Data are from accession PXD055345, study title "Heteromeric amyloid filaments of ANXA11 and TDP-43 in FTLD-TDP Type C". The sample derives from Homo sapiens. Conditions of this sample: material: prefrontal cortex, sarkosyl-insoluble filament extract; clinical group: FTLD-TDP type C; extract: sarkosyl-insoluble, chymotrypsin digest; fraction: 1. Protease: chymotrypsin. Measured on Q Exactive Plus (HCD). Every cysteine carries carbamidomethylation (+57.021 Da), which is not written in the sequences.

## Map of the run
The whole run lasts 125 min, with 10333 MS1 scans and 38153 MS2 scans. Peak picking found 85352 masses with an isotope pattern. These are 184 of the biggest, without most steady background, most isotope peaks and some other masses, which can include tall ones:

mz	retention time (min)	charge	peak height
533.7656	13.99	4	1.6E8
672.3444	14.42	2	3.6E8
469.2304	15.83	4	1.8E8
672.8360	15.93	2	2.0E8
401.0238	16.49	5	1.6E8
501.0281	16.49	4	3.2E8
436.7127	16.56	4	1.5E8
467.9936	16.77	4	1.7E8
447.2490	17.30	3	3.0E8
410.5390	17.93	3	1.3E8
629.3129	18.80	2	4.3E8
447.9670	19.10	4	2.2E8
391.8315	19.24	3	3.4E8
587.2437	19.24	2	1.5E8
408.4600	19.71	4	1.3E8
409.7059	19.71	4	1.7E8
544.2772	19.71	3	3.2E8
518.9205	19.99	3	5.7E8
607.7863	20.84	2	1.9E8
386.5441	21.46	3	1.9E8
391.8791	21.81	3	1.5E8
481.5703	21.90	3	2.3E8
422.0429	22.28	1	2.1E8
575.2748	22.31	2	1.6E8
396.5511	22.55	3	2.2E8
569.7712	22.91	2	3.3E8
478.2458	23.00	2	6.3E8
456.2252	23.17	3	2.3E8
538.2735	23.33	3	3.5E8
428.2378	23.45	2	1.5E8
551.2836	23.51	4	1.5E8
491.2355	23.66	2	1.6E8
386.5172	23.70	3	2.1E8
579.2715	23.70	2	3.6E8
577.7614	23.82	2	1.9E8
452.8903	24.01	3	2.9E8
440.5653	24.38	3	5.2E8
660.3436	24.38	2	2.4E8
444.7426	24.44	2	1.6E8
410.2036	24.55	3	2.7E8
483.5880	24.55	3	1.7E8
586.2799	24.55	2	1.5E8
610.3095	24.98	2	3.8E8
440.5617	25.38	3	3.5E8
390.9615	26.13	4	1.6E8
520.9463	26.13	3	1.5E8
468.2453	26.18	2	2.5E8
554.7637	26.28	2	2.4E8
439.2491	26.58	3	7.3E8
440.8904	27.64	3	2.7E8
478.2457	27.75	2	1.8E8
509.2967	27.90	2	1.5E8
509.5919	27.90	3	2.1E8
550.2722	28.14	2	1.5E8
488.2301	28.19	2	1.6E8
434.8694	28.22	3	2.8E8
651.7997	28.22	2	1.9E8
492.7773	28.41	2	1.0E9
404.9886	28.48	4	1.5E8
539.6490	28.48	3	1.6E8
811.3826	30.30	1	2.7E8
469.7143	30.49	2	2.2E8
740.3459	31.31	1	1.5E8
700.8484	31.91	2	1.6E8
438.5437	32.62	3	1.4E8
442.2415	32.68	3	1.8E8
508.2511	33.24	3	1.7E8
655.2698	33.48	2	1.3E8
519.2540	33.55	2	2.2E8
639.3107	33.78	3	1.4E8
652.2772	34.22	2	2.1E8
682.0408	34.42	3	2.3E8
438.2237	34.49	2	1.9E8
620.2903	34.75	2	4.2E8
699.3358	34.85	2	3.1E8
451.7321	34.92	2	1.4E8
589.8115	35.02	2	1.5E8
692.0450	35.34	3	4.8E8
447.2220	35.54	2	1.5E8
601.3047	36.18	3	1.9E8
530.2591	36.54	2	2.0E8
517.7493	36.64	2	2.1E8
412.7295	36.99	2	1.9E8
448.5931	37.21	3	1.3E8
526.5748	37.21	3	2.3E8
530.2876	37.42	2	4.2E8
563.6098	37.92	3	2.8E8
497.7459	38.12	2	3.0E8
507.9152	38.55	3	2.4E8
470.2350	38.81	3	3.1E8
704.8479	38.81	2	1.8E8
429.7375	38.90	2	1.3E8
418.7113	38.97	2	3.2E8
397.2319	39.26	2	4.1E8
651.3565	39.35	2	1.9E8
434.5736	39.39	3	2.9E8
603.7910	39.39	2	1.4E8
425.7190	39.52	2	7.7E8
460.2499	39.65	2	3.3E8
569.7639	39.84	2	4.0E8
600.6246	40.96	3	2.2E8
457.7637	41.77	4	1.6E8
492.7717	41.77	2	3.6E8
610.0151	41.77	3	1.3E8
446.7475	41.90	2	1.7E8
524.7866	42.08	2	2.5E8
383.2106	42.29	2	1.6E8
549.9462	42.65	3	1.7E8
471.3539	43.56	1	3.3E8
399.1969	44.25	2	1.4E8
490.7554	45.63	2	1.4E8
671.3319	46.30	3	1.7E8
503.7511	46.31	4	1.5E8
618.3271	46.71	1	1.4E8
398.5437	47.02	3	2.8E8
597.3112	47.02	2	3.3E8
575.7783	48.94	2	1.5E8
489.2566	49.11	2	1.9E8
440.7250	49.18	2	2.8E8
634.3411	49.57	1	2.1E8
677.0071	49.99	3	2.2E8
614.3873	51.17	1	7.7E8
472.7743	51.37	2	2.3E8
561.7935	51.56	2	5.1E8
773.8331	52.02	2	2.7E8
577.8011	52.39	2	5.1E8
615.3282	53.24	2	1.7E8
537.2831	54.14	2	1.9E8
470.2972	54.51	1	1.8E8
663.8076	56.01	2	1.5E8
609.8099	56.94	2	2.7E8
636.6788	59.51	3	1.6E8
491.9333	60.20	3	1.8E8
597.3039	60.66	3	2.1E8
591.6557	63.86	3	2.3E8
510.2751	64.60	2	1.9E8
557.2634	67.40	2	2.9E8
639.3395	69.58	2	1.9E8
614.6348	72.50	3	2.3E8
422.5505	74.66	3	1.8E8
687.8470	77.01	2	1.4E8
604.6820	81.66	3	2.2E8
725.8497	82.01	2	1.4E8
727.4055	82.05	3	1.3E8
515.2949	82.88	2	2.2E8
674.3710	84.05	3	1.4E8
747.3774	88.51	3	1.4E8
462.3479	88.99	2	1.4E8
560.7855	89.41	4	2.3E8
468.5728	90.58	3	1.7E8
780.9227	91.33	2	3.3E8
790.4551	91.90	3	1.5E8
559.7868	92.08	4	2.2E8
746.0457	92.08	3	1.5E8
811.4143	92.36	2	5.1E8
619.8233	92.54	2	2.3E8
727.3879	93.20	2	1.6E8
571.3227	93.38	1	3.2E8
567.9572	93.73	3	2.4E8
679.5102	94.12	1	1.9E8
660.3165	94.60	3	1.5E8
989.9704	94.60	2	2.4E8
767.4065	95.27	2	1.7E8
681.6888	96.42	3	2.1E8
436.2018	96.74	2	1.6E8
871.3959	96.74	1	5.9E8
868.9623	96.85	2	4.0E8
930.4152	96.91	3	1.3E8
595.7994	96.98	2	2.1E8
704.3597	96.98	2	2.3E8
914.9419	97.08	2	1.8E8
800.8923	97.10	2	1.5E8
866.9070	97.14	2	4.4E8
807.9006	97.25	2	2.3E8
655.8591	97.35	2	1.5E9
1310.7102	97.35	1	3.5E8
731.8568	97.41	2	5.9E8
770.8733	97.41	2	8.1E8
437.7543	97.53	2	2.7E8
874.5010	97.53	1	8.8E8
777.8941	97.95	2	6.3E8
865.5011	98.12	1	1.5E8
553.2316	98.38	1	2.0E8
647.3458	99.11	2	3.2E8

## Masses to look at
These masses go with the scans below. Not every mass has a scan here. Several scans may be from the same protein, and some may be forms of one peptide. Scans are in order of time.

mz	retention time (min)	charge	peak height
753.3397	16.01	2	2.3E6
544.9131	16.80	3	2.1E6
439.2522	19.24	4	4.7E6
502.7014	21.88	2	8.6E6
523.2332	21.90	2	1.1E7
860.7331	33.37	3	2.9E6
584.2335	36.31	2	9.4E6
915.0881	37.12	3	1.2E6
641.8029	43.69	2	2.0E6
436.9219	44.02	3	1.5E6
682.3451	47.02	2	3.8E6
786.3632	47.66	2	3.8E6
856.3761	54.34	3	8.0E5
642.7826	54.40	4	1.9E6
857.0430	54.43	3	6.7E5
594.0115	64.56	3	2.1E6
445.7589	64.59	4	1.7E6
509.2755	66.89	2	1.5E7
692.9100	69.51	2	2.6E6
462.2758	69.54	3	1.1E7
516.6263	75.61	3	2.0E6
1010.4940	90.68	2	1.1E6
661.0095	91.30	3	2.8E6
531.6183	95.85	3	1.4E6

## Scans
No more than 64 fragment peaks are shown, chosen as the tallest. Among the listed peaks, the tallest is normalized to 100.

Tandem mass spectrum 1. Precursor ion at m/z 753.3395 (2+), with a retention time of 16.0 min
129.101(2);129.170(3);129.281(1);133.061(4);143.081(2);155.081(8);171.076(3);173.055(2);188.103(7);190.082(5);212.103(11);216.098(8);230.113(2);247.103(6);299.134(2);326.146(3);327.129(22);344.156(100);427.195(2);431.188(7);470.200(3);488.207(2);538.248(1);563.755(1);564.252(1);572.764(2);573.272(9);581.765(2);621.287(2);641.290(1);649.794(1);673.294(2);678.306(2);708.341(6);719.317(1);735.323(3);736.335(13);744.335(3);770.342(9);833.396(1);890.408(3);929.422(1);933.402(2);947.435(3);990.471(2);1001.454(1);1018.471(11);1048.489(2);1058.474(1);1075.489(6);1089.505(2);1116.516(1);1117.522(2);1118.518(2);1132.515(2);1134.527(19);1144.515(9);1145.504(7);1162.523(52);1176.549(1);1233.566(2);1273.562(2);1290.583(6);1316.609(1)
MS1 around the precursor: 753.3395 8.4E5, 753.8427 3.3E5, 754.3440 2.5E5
Annotated peaks: {"y(1)": 133.06, "y(2)": 190.08, "y(3)": 247.10, "y(4)": 344.16, "y(5)": 431.19, "y(6)": 488.21, "y(8)": 673.29, "y(9)": 770.34, "y(10)": 933.40, "y(11)": 1089.51, "y(12)": 1176.55, "y(13)": 1233.57, "y(14)": 1290.58, "b(2)": 216.10, "b(6)": 573.27, "b(7)": 736.34, "b(8)": 833.40, "b(9)": 890.41, "b(10)": 1018.47, "b(11)": 1075.49, "b(11)^2": 538.25, "b(12)": 1162.52, "b(12)^2": 581.77, "b(14)": 1316.61, "y(2)-17": 173.06, "y(4)-18": 326.15, "y(4)-17": 327.13, "y(6)-18": 470.20, "y(14)-17": 1273.56, "b(7)-17": 719.32, "b(10)-17": 1001.45, "b(11)-17": 1058.47, "b(12)-18": 1144.52, "b(12)-17": 1145.50, "b(12)-18^2": 572.76, "b(13)-18^2": 621.29, "b(14)-18^2": 649.79, "b(15)-18^2": 678.31, "a(2)": 188.10, "a(7)": 708.34, "a(10)": 990.47, "a(12)": 1134.53, "precursor-18^2": 744.34, "internal-PG": 155.08, "internal-PGG": 212.10, "internal-GSPG": 299.13, "internal-PGQGS": 427.20}
Sequence: NTGGSRYPGQGSPGGN
Est. probability: 99%
Alternative assignments: none in contention
Protein: Major prion protein (PRNP, P04156)

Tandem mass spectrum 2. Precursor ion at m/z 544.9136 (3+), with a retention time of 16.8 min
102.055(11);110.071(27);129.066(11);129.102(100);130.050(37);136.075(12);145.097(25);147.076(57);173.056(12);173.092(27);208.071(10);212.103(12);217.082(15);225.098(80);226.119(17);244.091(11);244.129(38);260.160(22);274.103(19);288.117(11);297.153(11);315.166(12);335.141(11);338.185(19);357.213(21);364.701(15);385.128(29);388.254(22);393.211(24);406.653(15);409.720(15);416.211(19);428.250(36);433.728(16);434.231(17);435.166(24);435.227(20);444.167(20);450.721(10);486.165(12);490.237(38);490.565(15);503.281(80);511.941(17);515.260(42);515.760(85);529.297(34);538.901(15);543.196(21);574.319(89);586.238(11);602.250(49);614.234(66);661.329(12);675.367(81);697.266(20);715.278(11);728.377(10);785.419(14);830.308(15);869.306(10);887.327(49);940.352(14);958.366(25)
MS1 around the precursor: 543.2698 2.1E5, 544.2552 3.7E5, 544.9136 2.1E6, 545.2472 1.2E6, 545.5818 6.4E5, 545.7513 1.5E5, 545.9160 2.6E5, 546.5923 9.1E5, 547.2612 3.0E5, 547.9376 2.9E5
Annotated peaks: -
Sequence: unknown

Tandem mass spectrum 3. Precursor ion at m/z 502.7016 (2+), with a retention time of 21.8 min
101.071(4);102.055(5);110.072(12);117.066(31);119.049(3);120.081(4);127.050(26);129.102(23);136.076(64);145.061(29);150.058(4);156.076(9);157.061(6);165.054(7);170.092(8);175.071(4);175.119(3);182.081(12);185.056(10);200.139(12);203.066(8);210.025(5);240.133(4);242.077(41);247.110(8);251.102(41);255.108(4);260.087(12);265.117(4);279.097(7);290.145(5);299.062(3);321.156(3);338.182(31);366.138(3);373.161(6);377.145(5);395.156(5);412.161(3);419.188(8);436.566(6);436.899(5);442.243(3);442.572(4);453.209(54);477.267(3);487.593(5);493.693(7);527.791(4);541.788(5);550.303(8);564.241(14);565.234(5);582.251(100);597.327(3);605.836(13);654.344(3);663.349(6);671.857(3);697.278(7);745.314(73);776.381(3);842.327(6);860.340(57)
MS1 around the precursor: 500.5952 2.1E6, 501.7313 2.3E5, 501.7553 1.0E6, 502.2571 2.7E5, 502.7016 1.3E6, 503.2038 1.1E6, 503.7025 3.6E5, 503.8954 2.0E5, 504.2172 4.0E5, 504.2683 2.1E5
Annotated peaks: {"y(1)": 182.08, "y(2)": 338.18, "y(3)": 453.21, "y(4)": 582.25, "y(5)": 745.31, "y(5)^2": 373.16, "y(6)": 860.34, "b(2)": 145.06, "b(3)": 260.09, "b(7)^2": 412.16, "y(2)-17": 321.16, "y(4)-18": 564.24, "y(6)-18": 842.33, "b(2)-18": 127.05, "b(3)-18": 242.08, "a(2)": 117.07, "precursor-18^2": 493.69, "internal-SD-28": 175.07, "internal-SD-18": 185.06, "internal-SD": 203.07, "internal-DY-28": 251.10, "internal-DY": 279.10, "imm. E": 102.06, "imm. Y": 136.08}
Sequence: GSDYEDRY
Est. probability: 99%
Alternative assignments: none in contention
Protein: Major prion protein (PRNP, P04156)

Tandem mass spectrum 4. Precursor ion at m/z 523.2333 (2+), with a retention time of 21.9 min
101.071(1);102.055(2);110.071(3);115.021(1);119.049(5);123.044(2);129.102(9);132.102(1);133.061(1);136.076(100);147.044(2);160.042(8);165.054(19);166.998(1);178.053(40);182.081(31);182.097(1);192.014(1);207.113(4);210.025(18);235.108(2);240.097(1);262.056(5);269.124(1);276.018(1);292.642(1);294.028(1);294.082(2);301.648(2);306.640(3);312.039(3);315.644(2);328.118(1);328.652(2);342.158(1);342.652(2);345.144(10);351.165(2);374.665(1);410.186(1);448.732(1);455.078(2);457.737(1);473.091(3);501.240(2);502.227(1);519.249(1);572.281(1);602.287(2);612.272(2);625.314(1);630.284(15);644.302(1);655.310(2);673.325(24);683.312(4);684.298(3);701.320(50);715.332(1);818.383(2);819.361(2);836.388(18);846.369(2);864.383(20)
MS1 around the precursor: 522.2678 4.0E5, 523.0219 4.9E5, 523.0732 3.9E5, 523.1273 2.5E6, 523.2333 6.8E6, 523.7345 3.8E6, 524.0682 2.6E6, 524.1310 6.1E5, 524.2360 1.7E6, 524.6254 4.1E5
Annotated peaks: {"y(1)": 182.08, "y(2)": 345.14, "b(4)": 502.23, "b(5)": 630.28, "b(5)^2": 315.64, "b(6)": 701.32, "b(6)^2": 351.17, "b(7)": 864.38, "b(2)-17": 269.12, "b(5)-18": 612.27, "b(5)-18^2": 306.64, "b(6)-18": 683.31, "b(6)-17": 684.30, "b(6)-18^2": 342.16, "b(6)-17^2": 342.65, "b(7)-18": 846.37, "a(1)": 102.06, "a(5)": 602.29, "a(6)": 673.33, "a(7)": 836.39, "internal-AY-28": 207.11, "internal-AY": 235.11, "internal-RESQ": 501.24, "imm. Q": 101.07, "imm. Y": 136.08}
Sequence: ERESQAYY
Est. probability: 90%
Alternative assignments: none in contention
Protein: Major prion protein (PRNP, P04156)

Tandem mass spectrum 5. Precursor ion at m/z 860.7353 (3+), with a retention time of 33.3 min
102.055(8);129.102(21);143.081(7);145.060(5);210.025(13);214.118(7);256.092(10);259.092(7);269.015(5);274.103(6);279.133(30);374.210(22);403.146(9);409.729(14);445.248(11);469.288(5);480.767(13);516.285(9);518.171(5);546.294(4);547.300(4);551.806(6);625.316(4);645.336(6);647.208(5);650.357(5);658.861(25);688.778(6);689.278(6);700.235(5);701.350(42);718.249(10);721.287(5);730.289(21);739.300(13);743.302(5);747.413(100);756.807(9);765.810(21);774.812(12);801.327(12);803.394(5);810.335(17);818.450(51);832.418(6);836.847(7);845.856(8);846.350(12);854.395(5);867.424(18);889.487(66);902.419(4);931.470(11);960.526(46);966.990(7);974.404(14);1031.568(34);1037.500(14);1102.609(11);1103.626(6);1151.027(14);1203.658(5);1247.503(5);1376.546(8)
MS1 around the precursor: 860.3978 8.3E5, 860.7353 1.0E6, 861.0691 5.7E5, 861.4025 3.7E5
Annotated peaks: {"y(2)": 279.13, "y(5)": 650.36, "y(6)": 747.41, "y(6)^2": 374.21, "y(7)": 818.45, "y(7)^2": 409.73, "y(8)": 889.49, "y(8)^2": 445.25, "y(9)": 960.53, "y(9)^2": 480.77, "y(10)": 1031.57, "y(10)^2": 516.29, "y(11)": 1102.61, "y(11)^2": 551.81, "y(12)": 1203.66, "y(16)^2": 803.39, "y(18)^2": 867.42, "y(19)^2": 931.47, "y(20)^2": 966.99, "b(2)": 145.06, "b(3)": 274.10, "b(4)": 403.15, "b(5)": 518.17, "b(6)": 647.21, "b(7)": 718.25, "b(8)": 846.35, "b(10)": 974.40, "b(13)": 1247.50, "b(14)": 1376.55, "b(14)^2": 688.78, "b(15)^2": 739.30, "b(16)^2": 774.81, "b(17)^2": 810.34, "b(18)^2": 845.86, "b(24)^2": 1151.03, "y(4)-17": 546.29, "b(3)-18": 256.09, "b(7)-18": 700.24, "b(15)-18^2": 730.29, "b(16)-18^2": 765.81, "b(17)-18^2": 801.33, "b(18)-18^2": 836.85, "precursor-18^3": 854.40, "internal-AA": 143.08, "internal-AAA": 214.12, "internal-EE": 259.09, "internal-PSRK": 469.29, "imm. E": 102.06, "y(4)-17+i": 547.30, "b(14)^2+i": 689.28}
Sequence: GSEEDEAKGAGSEETAAAAAPSRKPY via the M+1 peak
Est. probability: 99%
Alternative assignments: none in contention
Protein: AP-3 complex subunit beta-2 (AP3B2, Q13367)

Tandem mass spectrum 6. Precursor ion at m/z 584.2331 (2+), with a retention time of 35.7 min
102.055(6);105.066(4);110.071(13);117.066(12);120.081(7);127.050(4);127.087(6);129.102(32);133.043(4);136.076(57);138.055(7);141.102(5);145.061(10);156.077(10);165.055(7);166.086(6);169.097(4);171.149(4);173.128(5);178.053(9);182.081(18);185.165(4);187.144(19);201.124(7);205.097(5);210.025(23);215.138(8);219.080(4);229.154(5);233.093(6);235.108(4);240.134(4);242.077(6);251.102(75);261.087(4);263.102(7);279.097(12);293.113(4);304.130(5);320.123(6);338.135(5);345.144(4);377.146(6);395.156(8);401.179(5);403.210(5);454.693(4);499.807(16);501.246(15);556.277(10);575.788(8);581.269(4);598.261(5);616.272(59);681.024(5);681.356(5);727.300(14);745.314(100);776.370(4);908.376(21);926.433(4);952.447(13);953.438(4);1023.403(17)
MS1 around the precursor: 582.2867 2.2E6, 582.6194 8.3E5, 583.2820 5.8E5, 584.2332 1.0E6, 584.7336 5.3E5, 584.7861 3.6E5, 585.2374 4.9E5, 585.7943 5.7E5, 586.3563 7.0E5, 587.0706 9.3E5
Compared with scan 3, this peptide measures about 163.06 Da heavier. The peaks in common include that scan's b(2) and y(1). Moved by the same mass, divided by the ion's charge: that scan's y(2) to 501.25 (y(3) here), y(3) to 616.27 (y(4) here), y(4) to 745.31 (y(5) here), y(5) to 908.38 (y(6) here), y(5)^2 to 454.69 (y(6)^2 here).
Annotated peaks: {"y(1)": 182.08, "y(2)": 345.14, "y(3)": 501.25, "y(4)": 616.27, "y(5)": 745.31, "y(6)": 908.38, "y(6)^2": 454.69, "y(7)": 1023.40, "b(2)": 145.06, "y(4)-18": 598.26, "y(5)-18": 727.30, "b(2)-18": 127.05, "b(3)-18": 242.08, "a(2)": 117.07, "internal-DY-28": 251.10, "internal-DY": 279.10, "internal-YE": 293.11, "internal-EDR": 401.18, "imm. E": 102.06, "imm. Y": 136.08}
Sequence: GSDYEDRYY
Est. probability: 99%
Alternative assignments: none in contention
Protein: Major prion protein (PRNP, P04156)

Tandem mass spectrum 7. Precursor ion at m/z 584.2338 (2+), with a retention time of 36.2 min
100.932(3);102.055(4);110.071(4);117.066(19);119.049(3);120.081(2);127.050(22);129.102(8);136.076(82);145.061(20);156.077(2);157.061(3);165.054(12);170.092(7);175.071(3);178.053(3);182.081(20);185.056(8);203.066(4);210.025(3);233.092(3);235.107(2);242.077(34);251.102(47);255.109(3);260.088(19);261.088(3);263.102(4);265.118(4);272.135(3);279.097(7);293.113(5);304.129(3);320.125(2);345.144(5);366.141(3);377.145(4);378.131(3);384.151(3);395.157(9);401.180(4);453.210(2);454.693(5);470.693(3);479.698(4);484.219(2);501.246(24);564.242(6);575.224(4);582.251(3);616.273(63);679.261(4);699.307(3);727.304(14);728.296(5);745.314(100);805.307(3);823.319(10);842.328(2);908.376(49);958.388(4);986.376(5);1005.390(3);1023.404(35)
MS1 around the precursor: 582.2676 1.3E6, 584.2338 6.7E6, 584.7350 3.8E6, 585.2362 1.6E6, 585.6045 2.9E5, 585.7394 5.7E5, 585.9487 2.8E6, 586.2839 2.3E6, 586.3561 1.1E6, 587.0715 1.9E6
The same precursor as scan 6. Shared peaks include scan 6's y(1), y(2), y(3), y(4), y(5), y(6), y(6)^2 and y(7).
Annotated peaks: {"y(1)": 182.08, "y(2)": 345.14, "y(3)": 501.25, "y(4)": 616.27, "y(5)": 745.31, "y(6)": 908.38, "y(6)^2": 454.69, "y(7)": 1023.40, "b(2)": 145.06, "b(3)": 260.09, "b(7)": 823.32, "b(8)": 986.38, "y(3)-17": 484.22, "y(5)-18": 727.30, "y(7)-18": 1005.39, "b(2)-18": 127.05, "b(3)-18": 242.08, "b(7)-18": 805.31, "a(2)": 117.07, "a(8)": 958.39, "precursor-18^2": 575.22, "internal-SD-28": 175.07, "internal-SD-18": 185.06, "internal-SD": 203.07, "internal-DY-28": 251.10, "internal-YE-28": 265.12, "internal-DR": 272.14, "internal-DY": 279.10, "internal-YE": 293.11, "internal-EDR": 401.18, "internal-YEDR": 564.24, "imm. E": 102.06, "imm. Y": 136.08}
Sequence: GSDYEDRYY
Est. probability: 99%
Alternative assignments: none in contention
Protein: Major prion protein (PRNP, P04156)

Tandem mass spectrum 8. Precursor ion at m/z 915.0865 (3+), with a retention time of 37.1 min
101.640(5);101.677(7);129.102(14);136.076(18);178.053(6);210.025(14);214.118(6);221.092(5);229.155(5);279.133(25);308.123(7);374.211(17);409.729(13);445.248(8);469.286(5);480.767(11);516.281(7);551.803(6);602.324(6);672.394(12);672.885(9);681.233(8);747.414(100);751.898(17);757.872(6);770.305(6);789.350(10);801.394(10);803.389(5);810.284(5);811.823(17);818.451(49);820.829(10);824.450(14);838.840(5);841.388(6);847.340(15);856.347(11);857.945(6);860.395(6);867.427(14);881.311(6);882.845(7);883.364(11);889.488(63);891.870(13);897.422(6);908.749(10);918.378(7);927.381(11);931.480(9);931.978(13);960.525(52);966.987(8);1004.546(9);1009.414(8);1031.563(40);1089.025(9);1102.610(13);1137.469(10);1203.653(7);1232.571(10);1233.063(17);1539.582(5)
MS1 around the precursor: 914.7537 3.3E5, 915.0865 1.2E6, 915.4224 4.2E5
Annotated peaks: {"y(2)": 279.13, "y(6)": 747.41, "y(6)^2": 374.21, "y(7)": 818.45, "y(7)^2": 409.73, "y(8)": 889.49, "y(8)^2": 445.25, "y(9)": 960.53, "y(9)^2": 480.77, "y(10)": 1031.56, "y(10)^2": 516.28, "y(11)": 1102.61, "y(11)^2": 551.80, "y(12)": 1203.65, "y(12)^2": 602.32, "y(16)^2": 803.39, "y(18)^2": 867.43, "y(19)^2": 931.48, "y(20)^2": 966.99, "y(22)^2": 1089.03, "y(25)^3": 841.39, "y(26)^3": 860.40, "b(2)": 221.09, "b(3)": 308.12, "b(6)": 681.23, "b(7)": 810.28, "b(8)": 881.31, "b(9)": 1009.41, "b(11)": 1137.47, "b(15)^2": 770.31, "b(16)^2": 820.83, "b(17)^2": 856.35, "b(18)^2": 891.87, "b(19)^2": 927.38, "b(25)^2": 1232.57, "b(16)-18^2": 811.82, "b(17)-18^2": 847.34, "b(18)-17^2": 883.36, "b(19)-18^2": 918.38, "precursor-18^3": 908.75, "internal-AAA": 214.12, "internal-PSRK": 469.29, "imm. Y": 136.08, "y(19)^2+i": 931.98, "b(25)^2+i": 1233.06}
Sequence: YGSEEDEAKGAGSEETAAAAAPSRKPY via the M+1 peak
Est. probability: 99%
Alternative assignments: none in contention
Protein: AP-3 complex subunit beta-2 (AP3B2, Q13367)

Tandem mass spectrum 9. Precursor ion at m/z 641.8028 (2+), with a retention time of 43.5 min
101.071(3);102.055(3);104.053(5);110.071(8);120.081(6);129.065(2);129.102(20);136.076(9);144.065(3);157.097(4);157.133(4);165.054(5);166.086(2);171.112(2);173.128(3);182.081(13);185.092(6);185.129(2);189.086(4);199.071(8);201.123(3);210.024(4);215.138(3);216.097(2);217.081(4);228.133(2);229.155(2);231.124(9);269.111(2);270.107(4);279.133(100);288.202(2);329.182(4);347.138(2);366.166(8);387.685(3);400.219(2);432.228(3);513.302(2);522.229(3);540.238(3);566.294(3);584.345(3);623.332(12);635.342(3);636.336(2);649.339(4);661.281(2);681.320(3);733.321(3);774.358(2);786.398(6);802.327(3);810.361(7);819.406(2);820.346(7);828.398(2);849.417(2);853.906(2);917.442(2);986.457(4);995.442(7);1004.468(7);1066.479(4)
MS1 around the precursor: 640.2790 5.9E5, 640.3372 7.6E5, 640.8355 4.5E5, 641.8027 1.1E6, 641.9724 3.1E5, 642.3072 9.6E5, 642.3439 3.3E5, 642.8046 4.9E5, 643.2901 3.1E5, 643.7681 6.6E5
Annotated peaks: {"y(1)": 182.08, "y(2)": 279.13, "y(3)": 366.17, "b(2)": 185.13, "b(5)": 513.30, "b(6)": 584.35, "b(8)": 786.40, "b(9)": 917.44, "b(10)": 1004.47, "b(10)-18": 986.46, "a(2)": 157.13, "internal-SP-28": 157.10, "internal-SP": 185.09, "internal-KEA": 329.18, "internal-KEAA": 400.22, "imm. E": 102.06, "imm. M": 104.05, "imm. Y": 136.08}
Sequence: AIKEAASDMSPY
Est. probability: 99%
Alternative assignments: none in contention
Protein: AP-3 complex subunit beta-2 (AP3B2, Q13367)

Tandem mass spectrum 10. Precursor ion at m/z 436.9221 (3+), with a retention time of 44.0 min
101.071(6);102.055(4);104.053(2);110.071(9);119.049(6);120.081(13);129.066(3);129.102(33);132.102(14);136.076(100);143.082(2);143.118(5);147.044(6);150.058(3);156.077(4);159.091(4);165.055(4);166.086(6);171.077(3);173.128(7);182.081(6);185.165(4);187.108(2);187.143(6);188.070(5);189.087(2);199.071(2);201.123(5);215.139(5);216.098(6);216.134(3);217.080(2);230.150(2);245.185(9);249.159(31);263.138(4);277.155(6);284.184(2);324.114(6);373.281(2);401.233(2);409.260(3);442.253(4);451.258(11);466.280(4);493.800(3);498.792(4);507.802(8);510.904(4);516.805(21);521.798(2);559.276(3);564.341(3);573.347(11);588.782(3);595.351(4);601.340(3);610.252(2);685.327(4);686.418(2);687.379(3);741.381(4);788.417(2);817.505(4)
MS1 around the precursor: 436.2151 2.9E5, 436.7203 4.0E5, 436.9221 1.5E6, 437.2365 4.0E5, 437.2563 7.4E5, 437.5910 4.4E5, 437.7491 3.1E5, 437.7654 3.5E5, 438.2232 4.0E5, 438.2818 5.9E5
Annotated peaks: {"y(1)": 132.10, "y(2)": 245.19, "y(3)": 373.28, "y(3)^2": 187.14, "y(7)": 817.51, "y(7)^2": 409.26, "y(8)^2": 466.28, "y(9)^2": 516.81, "y(10)^2": 573.35, "b(2)": 277.16, "y(9)-18^2": 507.80, "y(10)-18^2": 564.34, "a(2)": 249.16, "internal-LT": 215.14, "internal-TN": 216.10, "internal-SK": 216.13, "internal-TK": 230.15, "imm. Q": 101.07, "imm. Y": 136.08}
Sequence: YLTNSKQTKLL
Est. probability: 99%
Alternative assignments: none in contention
Protein: AP-3 complex subunit beta-2 (AP3B2, Q13367) (or a close relative)

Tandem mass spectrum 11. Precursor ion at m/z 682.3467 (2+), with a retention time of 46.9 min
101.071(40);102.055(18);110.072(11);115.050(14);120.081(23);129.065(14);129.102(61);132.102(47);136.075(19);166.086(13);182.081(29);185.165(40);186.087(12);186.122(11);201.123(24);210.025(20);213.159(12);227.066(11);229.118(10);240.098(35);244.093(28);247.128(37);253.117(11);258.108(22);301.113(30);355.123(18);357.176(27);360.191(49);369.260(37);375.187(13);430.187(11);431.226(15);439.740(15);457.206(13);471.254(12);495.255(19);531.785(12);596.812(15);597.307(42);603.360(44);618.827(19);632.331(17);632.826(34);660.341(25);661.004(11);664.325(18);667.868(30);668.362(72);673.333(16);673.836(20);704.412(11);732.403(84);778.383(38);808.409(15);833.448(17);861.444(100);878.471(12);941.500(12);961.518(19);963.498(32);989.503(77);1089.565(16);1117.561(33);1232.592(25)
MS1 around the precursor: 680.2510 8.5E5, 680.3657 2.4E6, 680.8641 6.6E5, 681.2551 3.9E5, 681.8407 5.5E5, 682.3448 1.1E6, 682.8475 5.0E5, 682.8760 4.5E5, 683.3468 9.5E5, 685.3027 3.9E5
Annotated peaks: {"y(1)": 132.10, "y(2)": 247.13, "y(3)": 375.19, "b(2)": 213.16, "b(3)": 369.26, "b(5)": 603.36, "b(6)": 732.40, "b(7)": 861.44, "b(7)^2": 431.23, "b(8)": 989.50, "b(8)^2": 495.26, "b(9)": 1117.56, "b(10)": 1232.59, "y(2)-18": 229.12, "y(3)-18": 357.18, "a(2)": 185.17, "a(6)": 704.41, "a(7)": 833.45, "a(9)": 1089.57, "precursor-18^2": 673.33, "precursor-17^2": 673.84, "internal-EQ-18": 240.10, "internal-QD": 244.09, "internal-EQ": 258.11, "imm. Q": 101.07, "imm. E": 102.06, "imm. Y": 136.08}
Sequence: LVRYAEEQQDL
Est. probability: 99%
Alternative assignments: none in contention
Protein: AP-3 complex subunit beta-2 (AP3B2, Q13367) (or a close relative)

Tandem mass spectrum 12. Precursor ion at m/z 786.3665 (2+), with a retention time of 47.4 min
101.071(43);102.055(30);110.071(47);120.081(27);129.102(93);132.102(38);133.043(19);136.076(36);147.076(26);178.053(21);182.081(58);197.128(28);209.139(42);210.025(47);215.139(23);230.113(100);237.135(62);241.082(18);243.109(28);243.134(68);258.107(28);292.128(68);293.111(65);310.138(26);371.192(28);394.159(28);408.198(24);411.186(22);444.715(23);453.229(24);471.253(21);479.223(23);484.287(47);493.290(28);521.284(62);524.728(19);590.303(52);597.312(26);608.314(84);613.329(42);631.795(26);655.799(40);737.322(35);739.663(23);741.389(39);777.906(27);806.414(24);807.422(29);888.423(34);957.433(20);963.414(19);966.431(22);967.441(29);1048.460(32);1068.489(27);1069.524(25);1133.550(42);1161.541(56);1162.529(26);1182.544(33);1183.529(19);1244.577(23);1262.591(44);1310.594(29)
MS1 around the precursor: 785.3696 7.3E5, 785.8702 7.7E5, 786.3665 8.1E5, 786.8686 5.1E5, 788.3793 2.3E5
Annotated peaks: {"y(1)": 182.08, "y(2)": 310.14, "y(3)": 411.19, "b(4)": 484.29, "b(5)": 613.33, "b(6)": 741.39, "b(7)": 888.42, "b(7)^2": 444.72, "b(8)": 1048.46, "b(8)^2": 524.73, "b(9)": 1161.54, "b(10)": 1262.59, "b(10)^2": 631.80, "y(2)-18": 292.13, "y(2)-17": 293.11, "y(3)-17": 394.16, "b(10)-18": 1244.58, "a(1)": 102.06, "imm. Q": 101.07, "imm. C(cam)": 133.04, "imm. Y": 136.08}
Sequence: ERVVEQM[Oxidation]CITQY
Est. probability: 99%
Alternative assignments: none in contention
Protein: Major prion protein (PRNP, P04156)

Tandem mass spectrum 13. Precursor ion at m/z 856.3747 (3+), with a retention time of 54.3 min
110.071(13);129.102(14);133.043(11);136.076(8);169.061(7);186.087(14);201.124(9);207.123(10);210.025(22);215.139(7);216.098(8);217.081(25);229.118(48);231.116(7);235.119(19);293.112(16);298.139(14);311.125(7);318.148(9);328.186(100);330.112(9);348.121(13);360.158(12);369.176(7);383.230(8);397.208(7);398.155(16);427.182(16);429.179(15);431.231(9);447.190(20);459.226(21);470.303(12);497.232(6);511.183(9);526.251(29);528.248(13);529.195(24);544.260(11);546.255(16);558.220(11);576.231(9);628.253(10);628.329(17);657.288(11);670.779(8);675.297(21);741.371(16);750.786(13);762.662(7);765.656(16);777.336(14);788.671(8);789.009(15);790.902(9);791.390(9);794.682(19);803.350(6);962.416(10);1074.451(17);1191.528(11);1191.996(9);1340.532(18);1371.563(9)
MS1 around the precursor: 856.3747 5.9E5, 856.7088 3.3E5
Annotated peaks: {"y(14)": 1371.56, "y(16)^2": 803.35, "y(24)^2": 1191.53, "b(2)": 186.09, "b(8)": 777.34, "b(10)": 962.42, "b(23)^2": 1074.45, "b(2)-17": 169.06, "b(15)-18^2": 675.30, "imm. H": 110.07}
Sequence: GQPHGGGWGQPHGGGWGQGGGTHSQW
Est. probability: 60%
Alternative assignments: something else - 40%
Protein: Major prion protein (PRNP, P04156), if the peptide is right

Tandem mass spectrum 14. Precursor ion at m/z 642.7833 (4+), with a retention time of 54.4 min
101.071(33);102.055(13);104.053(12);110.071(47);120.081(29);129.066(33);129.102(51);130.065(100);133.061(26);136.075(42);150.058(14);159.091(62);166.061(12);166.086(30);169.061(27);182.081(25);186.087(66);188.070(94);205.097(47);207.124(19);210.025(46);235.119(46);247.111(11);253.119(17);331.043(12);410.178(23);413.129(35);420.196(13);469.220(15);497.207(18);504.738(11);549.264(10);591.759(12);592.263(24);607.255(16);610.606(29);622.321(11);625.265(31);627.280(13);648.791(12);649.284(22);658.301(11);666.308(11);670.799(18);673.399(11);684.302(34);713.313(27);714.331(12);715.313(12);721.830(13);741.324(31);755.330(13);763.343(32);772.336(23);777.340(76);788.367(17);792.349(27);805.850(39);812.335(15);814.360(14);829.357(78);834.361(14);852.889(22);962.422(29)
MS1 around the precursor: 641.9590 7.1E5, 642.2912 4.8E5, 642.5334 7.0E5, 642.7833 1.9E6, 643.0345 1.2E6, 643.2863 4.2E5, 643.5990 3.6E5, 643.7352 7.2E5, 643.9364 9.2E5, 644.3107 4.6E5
Annotated peaks: {"y(1)": 205.10, "y(6)": 715.31, "y(7)": 772.34, "y(8)": 829.36, "b(2)": 186.09, "b(4)": 420.20, "b(8)": 777.34, "b(9)": 834.36, "b(10)": 962.42, "b(13)^2": 627.28, "b(15)^2": 684.30, "b(17)^2": 805.85, "y(8)-17": 812.34, "y(11)-18^2": 591.76, "b(2)-17": 169.06, "internal-WGQP": 469.22, "internal-PHGGGW": 592.26, "imm. Q": 101.07, "imm. H": 110.07, "imm. W": 159.09}
Sequence: GQPHGGGWGQPHGGGWGQGGGTHSQW via the M+1 peak
Est. probability: 99%
Alternative assignments: none in contention
Protein: Major prion protein (PRNP, P04156)

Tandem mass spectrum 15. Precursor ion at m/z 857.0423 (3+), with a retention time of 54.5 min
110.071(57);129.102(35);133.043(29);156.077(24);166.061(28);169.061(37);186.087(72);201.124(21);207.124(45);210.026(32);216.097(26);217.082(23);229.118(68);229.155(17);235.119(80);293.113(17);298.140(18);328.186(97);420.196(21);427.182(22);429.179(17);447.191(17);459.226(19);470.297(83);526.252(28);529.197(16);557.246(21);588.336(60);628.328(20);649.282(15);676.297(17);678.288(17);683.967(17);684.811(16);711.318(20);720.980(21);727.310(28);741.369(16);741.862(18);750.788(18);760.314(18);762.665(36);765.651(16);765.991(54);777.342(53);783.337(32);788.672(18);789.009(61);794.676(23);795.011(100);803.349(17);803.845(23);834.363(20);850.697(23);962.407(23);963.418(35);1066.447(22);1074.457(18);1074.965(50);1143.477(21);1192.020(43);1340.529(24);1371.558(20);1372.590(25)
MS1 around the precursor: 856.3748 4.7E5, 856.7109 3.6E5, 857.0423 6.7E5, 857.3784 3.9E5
Annotated peaks: {"y(4)": 557.25, "y(16)^2": 803.35, "y(24)^3": 794.68, "b(2)": 186.09, "b(4)": 420.20, "b(8)": 777.34, "b(9)": 834.36, "b(23)^2": 1074.46, "b(2)-17": 169.06, "b(8)-17": 760.31, "precursor-17^3": 850.70, "internal-GGT": 216.10, "imm. H": 110.07, "y(24)^3+i": 795.01, "y(16)^2+i": 803.85, "b(23)^2+i": 1074.97}
Sequence: GQPHGGGWGQPHGGGWGQGGGTHSQW via the M+2 peak
Est. probability: 90%
Alternative assignments: none in contention
Protein: Major prion protein (PRNP, P04156)

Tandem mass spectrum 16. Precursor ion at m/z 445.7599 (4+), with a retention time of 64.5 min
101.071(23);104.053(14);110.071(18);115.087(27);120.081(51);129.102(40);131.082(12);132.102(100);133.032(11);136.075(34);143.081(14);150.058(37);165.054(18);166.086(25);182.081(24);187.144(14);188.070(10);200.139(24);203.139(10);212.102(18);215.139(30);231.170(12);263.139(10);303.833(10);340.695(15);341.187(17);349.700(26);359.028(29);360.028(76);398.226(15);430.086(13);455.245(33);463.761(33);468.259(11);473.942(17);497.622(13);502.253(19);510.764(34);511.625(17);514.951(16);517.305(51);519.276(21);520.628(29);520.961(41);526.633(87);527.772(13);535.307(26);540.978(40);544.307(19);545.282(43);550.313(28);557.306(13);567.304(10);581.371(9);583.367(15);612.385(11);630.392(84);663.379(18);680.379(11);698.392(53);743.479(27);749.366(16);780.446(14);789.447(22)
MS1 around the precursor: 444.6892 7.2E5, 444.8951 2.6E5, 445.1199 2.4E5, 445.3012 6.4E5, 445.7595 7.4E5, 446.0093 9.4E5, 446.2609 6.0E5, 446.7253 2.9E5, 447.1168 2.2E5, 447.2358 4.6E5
Annotated peaks: {"y(1)": 132.10, "y(2)": 203.14, "y(5)": 517.31, "y(6)": 630.39, "y(7)": 743.48, "y(12)^2": 663.38, "b(5)": 583.37, "b(6)": 698.39, "b(6)^2": 349.70, "b(7)^2": 398.23, "b(8)^2": 455.25, "b(8)^3": 303.83, "b(9)^2": 519.28, "b(12)^3": 473.94, "b(13)^3": 497.62, "b(14)^2": 789.45, "b(14)^3": 526.63, "b(15)^3": 550.31, "y(6)-18": 612.39, "b(6)-18": 680.38, "b(6)-18^2": 340.70, "b(6)-17^2": 341.19, "b(9)-17^2": 510.76, "b(10)-17^2": 567.30, "b(14)-18^2": 780.45, "a(1)": 101.07, "internal-PN": 212.10}
Sequence: QRGLKDPNQLIRASAL
Est. probability: 99%
Alternative assignments: none in contention
Protein: AP-3 complex subunit beta-2 (AP3B2, Q13367)

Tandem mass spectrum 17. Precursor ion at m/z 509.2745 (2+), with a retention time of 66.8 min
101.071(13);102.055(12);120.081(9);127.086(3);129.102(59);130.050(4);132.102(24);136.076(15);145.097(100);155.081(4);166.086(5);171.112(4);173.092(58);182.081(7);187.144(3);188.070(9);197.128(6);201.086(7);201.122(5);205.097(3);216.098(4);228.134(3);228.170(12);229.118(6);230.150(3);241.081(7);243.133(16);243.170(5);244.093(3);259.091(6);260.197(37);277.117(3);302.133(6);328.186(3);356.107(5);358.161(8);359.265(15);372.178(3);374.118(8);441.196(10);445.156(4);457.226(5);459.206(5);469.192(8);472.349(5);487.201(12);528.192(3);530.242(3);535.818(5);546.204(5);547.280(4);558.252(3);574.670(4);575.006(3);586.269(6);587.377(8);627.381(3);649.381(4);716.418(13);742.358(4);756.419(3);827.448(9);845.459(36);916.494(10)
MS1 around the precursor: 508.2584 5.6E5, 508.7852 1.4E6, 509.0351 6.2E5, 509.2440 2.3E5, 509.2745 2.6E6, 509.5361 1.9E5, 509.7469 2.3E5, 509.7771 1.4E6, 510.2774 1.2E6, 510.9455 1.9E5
Annotated peaks: {"y(1)": 132.10, "y(2)": 260.20, "y(3)": 359.27, "y(4)": 472.35, "y(5)": 587.38, "y(6)": 716.42, "y(7)": 845.46, "y(8)": 916.49, "b(2)": 173.09, "b(3)": 302.13, "b(5)": 546.20, "y(2)-17": 243.17, "y(7)-18": 827.45, "b(2)-18": 155.08, "b(5)-18": 528.19, "a(2)": 145.10, "internal-AE": 201.09, "internal-DI-28": 201.12, "internal-VK": 228.17, "internal-DI": 229.12, "internal-EE-18": 241.08, "internal-EE": 259.09, "internal-DIV": 328.19, "internal-EED-18": 356.11, "internal-EDI": 358.16, "internal-EED": 374.12, "internal-AEED": 445.16, "internal-EDIV": 457.23, "internal-EEDI": 487.20, "imm. E": 102.06}
Sequence: TAEEDIVKL
Est. probability: 99%
Alternative assignments: none in contention
Protein: AP-3 complex subunit beta-2 (AP3B2, Q13367)

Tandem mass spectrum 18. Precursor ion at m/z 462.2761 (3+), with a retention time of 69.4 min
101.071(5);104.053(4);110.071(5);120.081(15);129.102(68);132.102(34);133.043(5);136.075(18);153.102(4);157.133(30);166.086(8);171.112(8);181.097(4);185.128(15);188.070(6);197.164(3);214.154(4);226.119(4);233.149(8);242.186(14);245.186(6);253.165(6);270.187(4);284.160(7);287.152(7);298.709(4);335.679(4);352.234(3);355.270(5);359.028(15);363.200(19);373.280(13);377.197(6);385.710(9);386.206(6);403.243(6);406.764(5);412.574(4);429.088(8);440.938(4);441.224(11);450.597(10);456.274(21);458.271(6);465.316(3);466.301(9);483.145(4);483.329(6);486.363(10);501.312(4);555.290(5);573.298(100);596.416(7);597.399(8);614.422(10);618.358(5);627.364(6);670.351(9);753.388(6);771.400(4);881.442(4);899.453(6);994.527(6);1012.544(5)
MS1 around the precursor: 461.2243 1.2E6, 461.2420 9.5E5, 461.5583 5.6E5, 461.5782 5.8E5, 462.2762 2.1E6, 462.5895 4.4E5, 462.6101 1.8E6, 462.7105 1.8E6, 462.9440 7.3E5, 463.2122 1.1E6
Annotated peaks: {"y(1)": 132.10, "y(2)": 245.19, "y(3)": 373.28, "y(4)": 486.36, "y(5)": 614.42, "y(7)^2": 406.76, "b(4)": 458.27, "b(5)": 573.30, "b(5)^2": 287.15, "b(6)": 670.35, "b(6)^2": 335.68, "b(7)": 771.40, "b(7)^2": 386.21, "b(8)": 899.45, "b(9)": 1012.54, "b(11)^2": 627.36, "y(3)-18": 355.27, "y(5)-17": 597.40, "b(2)-17": 253.17, "b(5)-18": 555.29, "b(7)-18": 753.39, "b(7)-18^2": 377.20, "b(8)-18": 881.44, "b(8)-18^2": 441.22, "b(9)-18": 994.53, "b(11)-18^2": 618.36, "precursor-18^3": 456.27, "internal-IK": 242.19, "internal-QIKI": 483.33, "imm. Q": 101.07}
Sequence: IRSTDPTQIKIL
Est. probability: 99%
Alternative assignments: none in contention
Protein: AP-3 complex subunit beta-2 (AP3B2, Q13367)

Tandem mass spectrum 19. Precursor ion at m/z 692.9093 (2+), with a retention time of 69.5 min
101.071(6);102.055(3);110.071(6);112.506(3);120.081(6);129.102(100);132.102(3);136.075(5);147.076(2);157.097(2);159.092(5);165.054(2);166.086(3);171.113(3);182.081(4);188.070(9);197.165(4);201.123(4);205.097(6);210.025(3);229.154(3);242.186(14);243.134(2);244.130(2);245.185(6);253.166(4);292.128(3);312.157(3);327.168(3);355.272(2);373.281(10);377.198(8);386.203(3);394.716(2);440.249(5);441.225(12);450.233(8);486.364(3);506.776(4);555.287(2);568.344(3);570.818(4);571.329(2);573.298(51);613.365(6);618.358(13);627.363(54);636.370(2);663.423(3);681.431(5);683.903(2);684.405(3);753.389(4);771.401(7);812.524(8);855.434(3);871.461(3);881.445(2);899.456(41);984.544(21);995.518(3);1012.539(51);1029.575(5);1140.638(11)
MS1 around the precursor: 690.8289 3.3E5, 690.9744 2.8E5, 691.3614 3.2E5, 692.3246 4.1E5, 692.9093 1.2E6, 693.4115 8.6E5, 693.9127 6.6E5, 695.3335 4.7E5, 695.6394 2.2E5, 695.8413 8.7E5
The same neutral mass as scan 18, in a different charge state and at about the same time. Recurring here: scan 18's b(7)^2, b(8), b(9), b(11)^2, y(1), y(2), y(3) and y(4).
Annotated peaks: {"y(1)": 132.10, "y(2)": 245.19, "y(3)": 373.28, "y(4)": 486.36, "y(7)": 812.52, "y(11)^2": 636.37, "b(5)": 573.30, "b(7)": 771.40, "b(7)^2": 386.20, "b(8)": 899.46, "b(8)^2": 450.23, "b(9)": 1012.54, "b(9)^2": 506.78, "b(10)": 1140.64, "b(10)^2": 570.82, "b(11)^2": 627.36, "y(3)-18": 355.27, "b(2)-17": 253.17, "b(5)-18": 555.29, "b(6)-17^2": 327.17, "b(7)-18": 753.39, "b(7)-18^2": 377.20, "b(8)-18": 881.45, "b(8)-18^2": 441.23, "b(9)-17": 995.52, "b(11)-18^2": 618.36, "a(8)": 871.46, "a(9)": 984.54, "precursor-18^2": 683.90, "internal-IK": 242.19, "internal-PTQI": 440.25, "internal-PTQIK": 568.34, "internal-PTQIKI": 681.43, "imm. Q": 101.07, "precursor-18^2+i": 684.41}
Sequence: IRSTDPTQIKIL
Est. probability: 99%
Alternative assignments: none in contention
Protein: AP-3 complex subunit beta-2 (AP3B2, Q13367)

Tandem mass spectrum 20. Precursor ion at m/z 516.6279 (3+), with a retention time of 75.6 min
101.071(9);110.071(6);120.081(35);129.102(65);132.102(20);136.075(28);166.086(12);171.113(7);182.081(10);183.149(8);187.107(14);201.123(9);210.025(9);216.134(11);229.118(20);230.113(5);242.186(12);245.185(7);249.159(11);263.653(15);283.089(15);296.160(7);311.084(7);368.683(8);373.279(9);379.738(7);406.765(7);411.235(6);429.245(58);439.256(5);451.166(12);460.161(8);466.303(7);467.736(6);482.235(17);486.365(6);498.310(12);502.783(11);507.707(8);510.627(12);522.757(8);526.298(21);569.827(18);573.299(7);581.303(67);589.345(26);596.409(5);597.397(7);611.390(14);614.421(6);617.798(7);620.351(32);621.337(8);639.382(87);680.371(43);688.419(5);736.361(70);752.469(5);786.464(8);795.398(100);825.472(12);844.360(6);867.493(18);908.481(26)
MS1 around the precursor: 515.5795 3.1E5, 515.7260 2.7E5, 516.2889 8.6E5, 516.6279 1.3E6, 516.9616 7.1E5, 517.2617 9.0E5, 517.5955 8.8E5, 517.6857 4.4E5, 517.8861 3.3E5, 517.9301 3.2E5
Against scan 18, the neutral mass is about 163.06 Da heavier. Recurring here: that scan's y(1), y(2), y(3), y(4), y(5) and y(7)^2. Moved by the same mass, divided by the ion's charge: scan 18's b(4) to 621.34 (b(5) here), b(5) to 736.36 (b(6) here), b(5)^2 to 368.68 (b(6)^2 here), b(7)^2 to 467.74 (b(8)^2 here).
Annotated peaks: {"y(1)": 132.10, "y(2)": 245.19, "y(3)": 373.28, "y(4)": 486.37, "y(5)": 614.42, "y(7)^2": 406.77, "b(5)": 621.34, "b(6)": 736.36, "b(6)^2": 368.68, "b(8)^2": 467.74, "y(5)-17": 597.40, "b(9)-18^2": 522.76, "a(2)": 249.16, "precursor-18^3": 510.63, "imm. Q": 101.07, "imm. Y": 136.08}
Sequence: YIRSTDPTQIKIL
Est. probability: 90%
Alternative assignments: none in contention
Protein: AP-3 complex subunit beta-2 (AP3B2, Q13367)

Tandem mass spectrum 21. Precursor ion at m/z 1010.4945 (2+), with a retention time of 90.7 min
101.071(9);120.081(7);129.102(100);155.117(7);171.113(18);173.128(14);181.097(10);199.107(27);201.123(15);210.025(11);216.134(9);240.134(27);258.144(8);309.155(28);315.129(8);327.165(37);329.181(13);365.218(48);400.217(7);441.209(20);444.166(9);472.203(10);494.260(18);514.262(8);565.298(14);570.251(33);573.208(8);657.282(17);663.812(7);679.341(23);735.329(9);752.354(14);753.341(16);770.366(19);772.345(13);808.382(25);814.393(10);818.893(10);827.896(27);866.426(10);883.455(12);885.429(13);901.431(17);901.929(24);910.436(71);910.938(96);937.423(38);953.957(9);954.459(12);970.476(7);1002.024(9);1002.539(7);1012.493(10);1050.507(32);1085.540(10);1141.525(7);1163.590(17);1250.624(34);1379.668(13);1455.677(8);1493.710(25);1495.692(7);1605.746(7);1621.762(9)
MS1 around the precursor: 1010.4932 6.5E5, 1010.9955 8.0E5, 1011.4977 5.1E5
Annotated peaks: {"y(3)": 365.22, "y(4)": 494.26, "y(5)": 565.30, "y(6)": 679.34, "y(7)": 808.38, "y(8)": 937.42, "y(9)": 1050.51, "y(10)": 1163.59, "y(11)": 1250.62, "y(12)": 1379.67, "y(13)": 1493.71, "y(14)": 1621.76, "y(16)^2": 910.44, "y(17)^2": 953.96, "b(2)": 201.12, "b(7)": 770.37, "b(9)": 970.48, "y(16)-18^2": 901.43, "y(16)-17^2": 901.93, "b(7)-18": 752.35, "b(7)-17": 753.34, "a(2)": 173.13, "internal-PT-28": 171.11, "internal-PT-18": 181.10, "internal-PT": 199.11, "internal-EK-18": 240.13, "internal-EK": 258.14, "internal-PTQ-18": 309.16, "internal-ENA": 315.13, "internal-PTQ": 327.17, "internal-AEK": 329.18, "internal-AEKA": 400.22, "internal-PTQN": 441.21, "internal-PTQNE": 570.25, "internal-PTQNES": 657.28, "imm. Q": 101.07, "imm. F": 120.08, "y(16)^2+i": 910.94, "y(17)^2+i": 954.46}
Sequence: LSPTQNESLLEENAEKAF
Est. probability: 99%
Alternative assignments: none in contention
Protein: AP-3 complex subunit beta-2 (AP3B2, Q13367)

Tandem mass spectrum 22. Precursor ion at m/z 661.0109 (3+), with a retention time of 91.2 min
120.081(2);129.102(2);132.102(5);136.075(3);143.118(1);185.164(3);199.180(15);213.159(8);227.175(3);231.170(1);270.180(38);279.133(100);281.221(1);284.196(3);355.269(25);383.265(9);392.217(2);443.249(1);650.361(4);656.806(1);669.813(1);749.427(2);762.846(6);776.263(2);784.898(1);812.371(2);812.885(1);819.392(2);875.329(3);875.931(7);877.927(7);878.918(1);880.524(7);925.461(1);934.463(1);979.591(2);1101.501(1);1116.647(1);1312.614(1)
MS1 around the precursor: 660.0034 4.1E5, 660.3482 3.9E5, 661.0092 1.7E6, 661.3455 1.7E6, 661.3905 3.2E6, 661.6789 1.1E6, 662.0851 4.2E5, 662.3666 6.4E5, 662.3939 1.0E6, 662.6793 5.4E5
Annotated peaks: {"y(1)": 132.10, "y(2)": 231.17, "y(4)": 443.25, "y(8)": 880.52, "y(9)": 979.59, "y(10)": 1116.65, "y(13)^2": 784.90, "y(15)^2": 877.93, "y(16)^2": 934.46, "b(2)": 227.18, "b(3)": 284.20, "b(9)": 1101.50, "b(15)^2": 875.93, "b(16)^2": 925.46, "y(2)-18": 213.16, "a(2)": 199.18, "internal-PRIAPD": 650.36, "imm. Y": 136.08}
Sequence: LIGEYCEHVPRIAPDVL
Est. probability: 99%
Alternative assignments: none in contention
Protein: AP-3 complex subunit beta-2 (AP3B2, Q13367)

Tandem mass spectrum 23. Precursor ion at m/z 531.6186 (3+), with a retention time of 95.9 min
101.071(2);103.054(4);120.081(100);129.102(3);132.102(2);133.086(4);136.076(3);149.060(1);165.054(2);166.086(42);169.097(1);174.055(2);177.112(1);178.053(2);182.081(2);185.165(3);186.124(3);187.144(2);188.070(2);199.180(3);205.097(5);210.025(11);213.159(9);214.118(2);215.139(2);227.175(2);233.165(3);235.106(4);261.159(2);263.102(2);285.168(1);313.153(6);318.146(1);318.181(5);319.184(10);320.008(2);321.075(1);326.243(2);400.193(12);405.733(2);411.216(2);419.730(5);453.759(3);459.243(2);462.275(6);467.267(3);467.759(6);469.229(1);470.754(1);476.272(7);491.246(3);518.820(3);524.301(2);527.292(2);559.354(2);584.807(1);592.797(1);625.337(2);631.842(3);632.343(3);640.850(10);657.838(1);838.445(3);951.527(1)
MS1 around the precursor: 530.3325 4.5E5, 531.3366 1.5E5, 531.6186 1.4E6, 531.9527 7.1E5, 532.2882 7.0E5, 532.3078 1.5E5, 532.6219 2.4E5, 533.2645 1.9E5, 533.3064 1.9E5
Annotated peaks: {"y(1)": 166.09, "y(2)": 313.15, "b(2)": 285.17, "b(3)": 400.19, "b(5)": 625.34, "b(7)": 838.45, "b(7)^2": 419.73, "b(8)": 951.53, "b(8)^2": 476.27, "b(11)^2": 640.85, "b(7)-17^2": 411.22, "b(8)-18^2": 467.27, "b(8)-17^2": 467.76, "b(9)-17^2": 524.30, "b(11)-18^2": 631.84, "b(11)-17^2": 632.34, "a(1)": 101.07, "internal-VL-28": 185.17, "internal-NV-28": 186.12, "internal-IT-28": 187.14, "internal-LI-28": 199.18, "internal-VL": 213.16, "internal-NV": 214.12, "internal-IT": 215.14, "internal-LI": 227.18, "internal-DF-28": 235.11, "internal-DF": 263.10, "internal-VLI": 326.24, "imm. F": 120.08}
Sequence: QRDPKNVLITDFF
Est. probability: 99%
Alternative assignments: none in contention
Protein: GPI-anchor transamidase (PIGK, Q92643)

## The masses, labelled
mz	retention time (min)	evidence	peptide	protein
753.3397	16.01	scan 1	NTGGSRYPGQGSPGGN	PRNP
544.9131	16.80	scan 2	unassigned	-
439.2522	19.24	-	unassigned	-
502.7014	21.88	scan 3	GSDYEDRY	PRNP
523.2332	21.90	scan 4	ERESQAYY	PRNP
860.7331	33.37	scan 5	GSEEDEAKGAGSEETAAAAAPSRKPY via the M+1 peak	AP3B2
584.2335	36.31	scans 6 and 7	GSDYEDRYY	PRNP
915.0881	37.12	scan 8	YGSEEDEAKGAGSEETAAAAAPSRKPY via the M+1 peak	AP3B2
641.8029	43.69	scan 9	AIKEAASDMSPY	AP3B2
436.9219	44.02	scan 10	YLTNSKQTKLL	AP3B2 (or a close relative)
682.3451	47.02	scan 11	LVRYAEEQQDL	AP3B2 (or a close relative)
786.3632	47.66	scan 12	ERVVEQM[Oxidation]CITQY	PRNP
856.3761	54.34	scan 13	GQPHGGGWGQPHGGGWGQGGGTHSQW (uncertain)	PRNP, if the peptide is right
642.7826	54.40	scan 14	GQPHGGGWGQPHGGGWGQGGGTHSQW via the M+1 peak	PRNP
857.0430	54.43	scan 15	GQPHGGGWGQPHGGGWGQGGGTHSQW via the M+2 peak	PRNP
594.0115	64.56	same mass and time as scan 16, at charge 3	QRGLKDPNQLIRASAL	AP3B2
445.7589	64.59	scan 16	QRGLKDPNQLIRASAL	AP3B2
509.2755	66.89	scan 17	TAEEDIVKL	AP3B2
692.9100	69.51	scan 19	IRSTDPTQIKIL	AP3B2
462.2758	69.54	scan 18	IRSTDPTQIKIL	AP3B2
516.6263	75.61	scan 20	YIRSTDPTQIKIL	AP3B2
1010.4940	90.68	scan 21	LSPTQNESLLEENAEKAF	AP3B2
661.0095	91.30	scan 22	LIGEYCEHVPRIAPDVL	AP3B2
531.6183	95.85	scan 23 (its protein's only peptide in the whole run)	QRDPKNVLITDFF	PIGK (rests on one peptide)

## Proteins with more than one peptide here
- Scans 1, 3, 4, 6, 7, 12, 14 and 15: 6 peptides of Major prion protein (PRNP, P04156). These scans cover residues 32-47, 74-99, 142-150 and 207-226 of its 253 residues. Scan 13 may belong here too.
- Scans 5, 8, 9, 10, 11, 16, 17, 18, 19, 20, 21 and 22: 11 peptides of AP-3 complex subunit beta-2 (AP3B2, Q13367). These scans cover residues 97-107, 116-131, 149-160, 252-296, 381-393, 507-523, 531-539 and 549-559 of its 1082 residues. 2 of the peptides could also come from a close relative.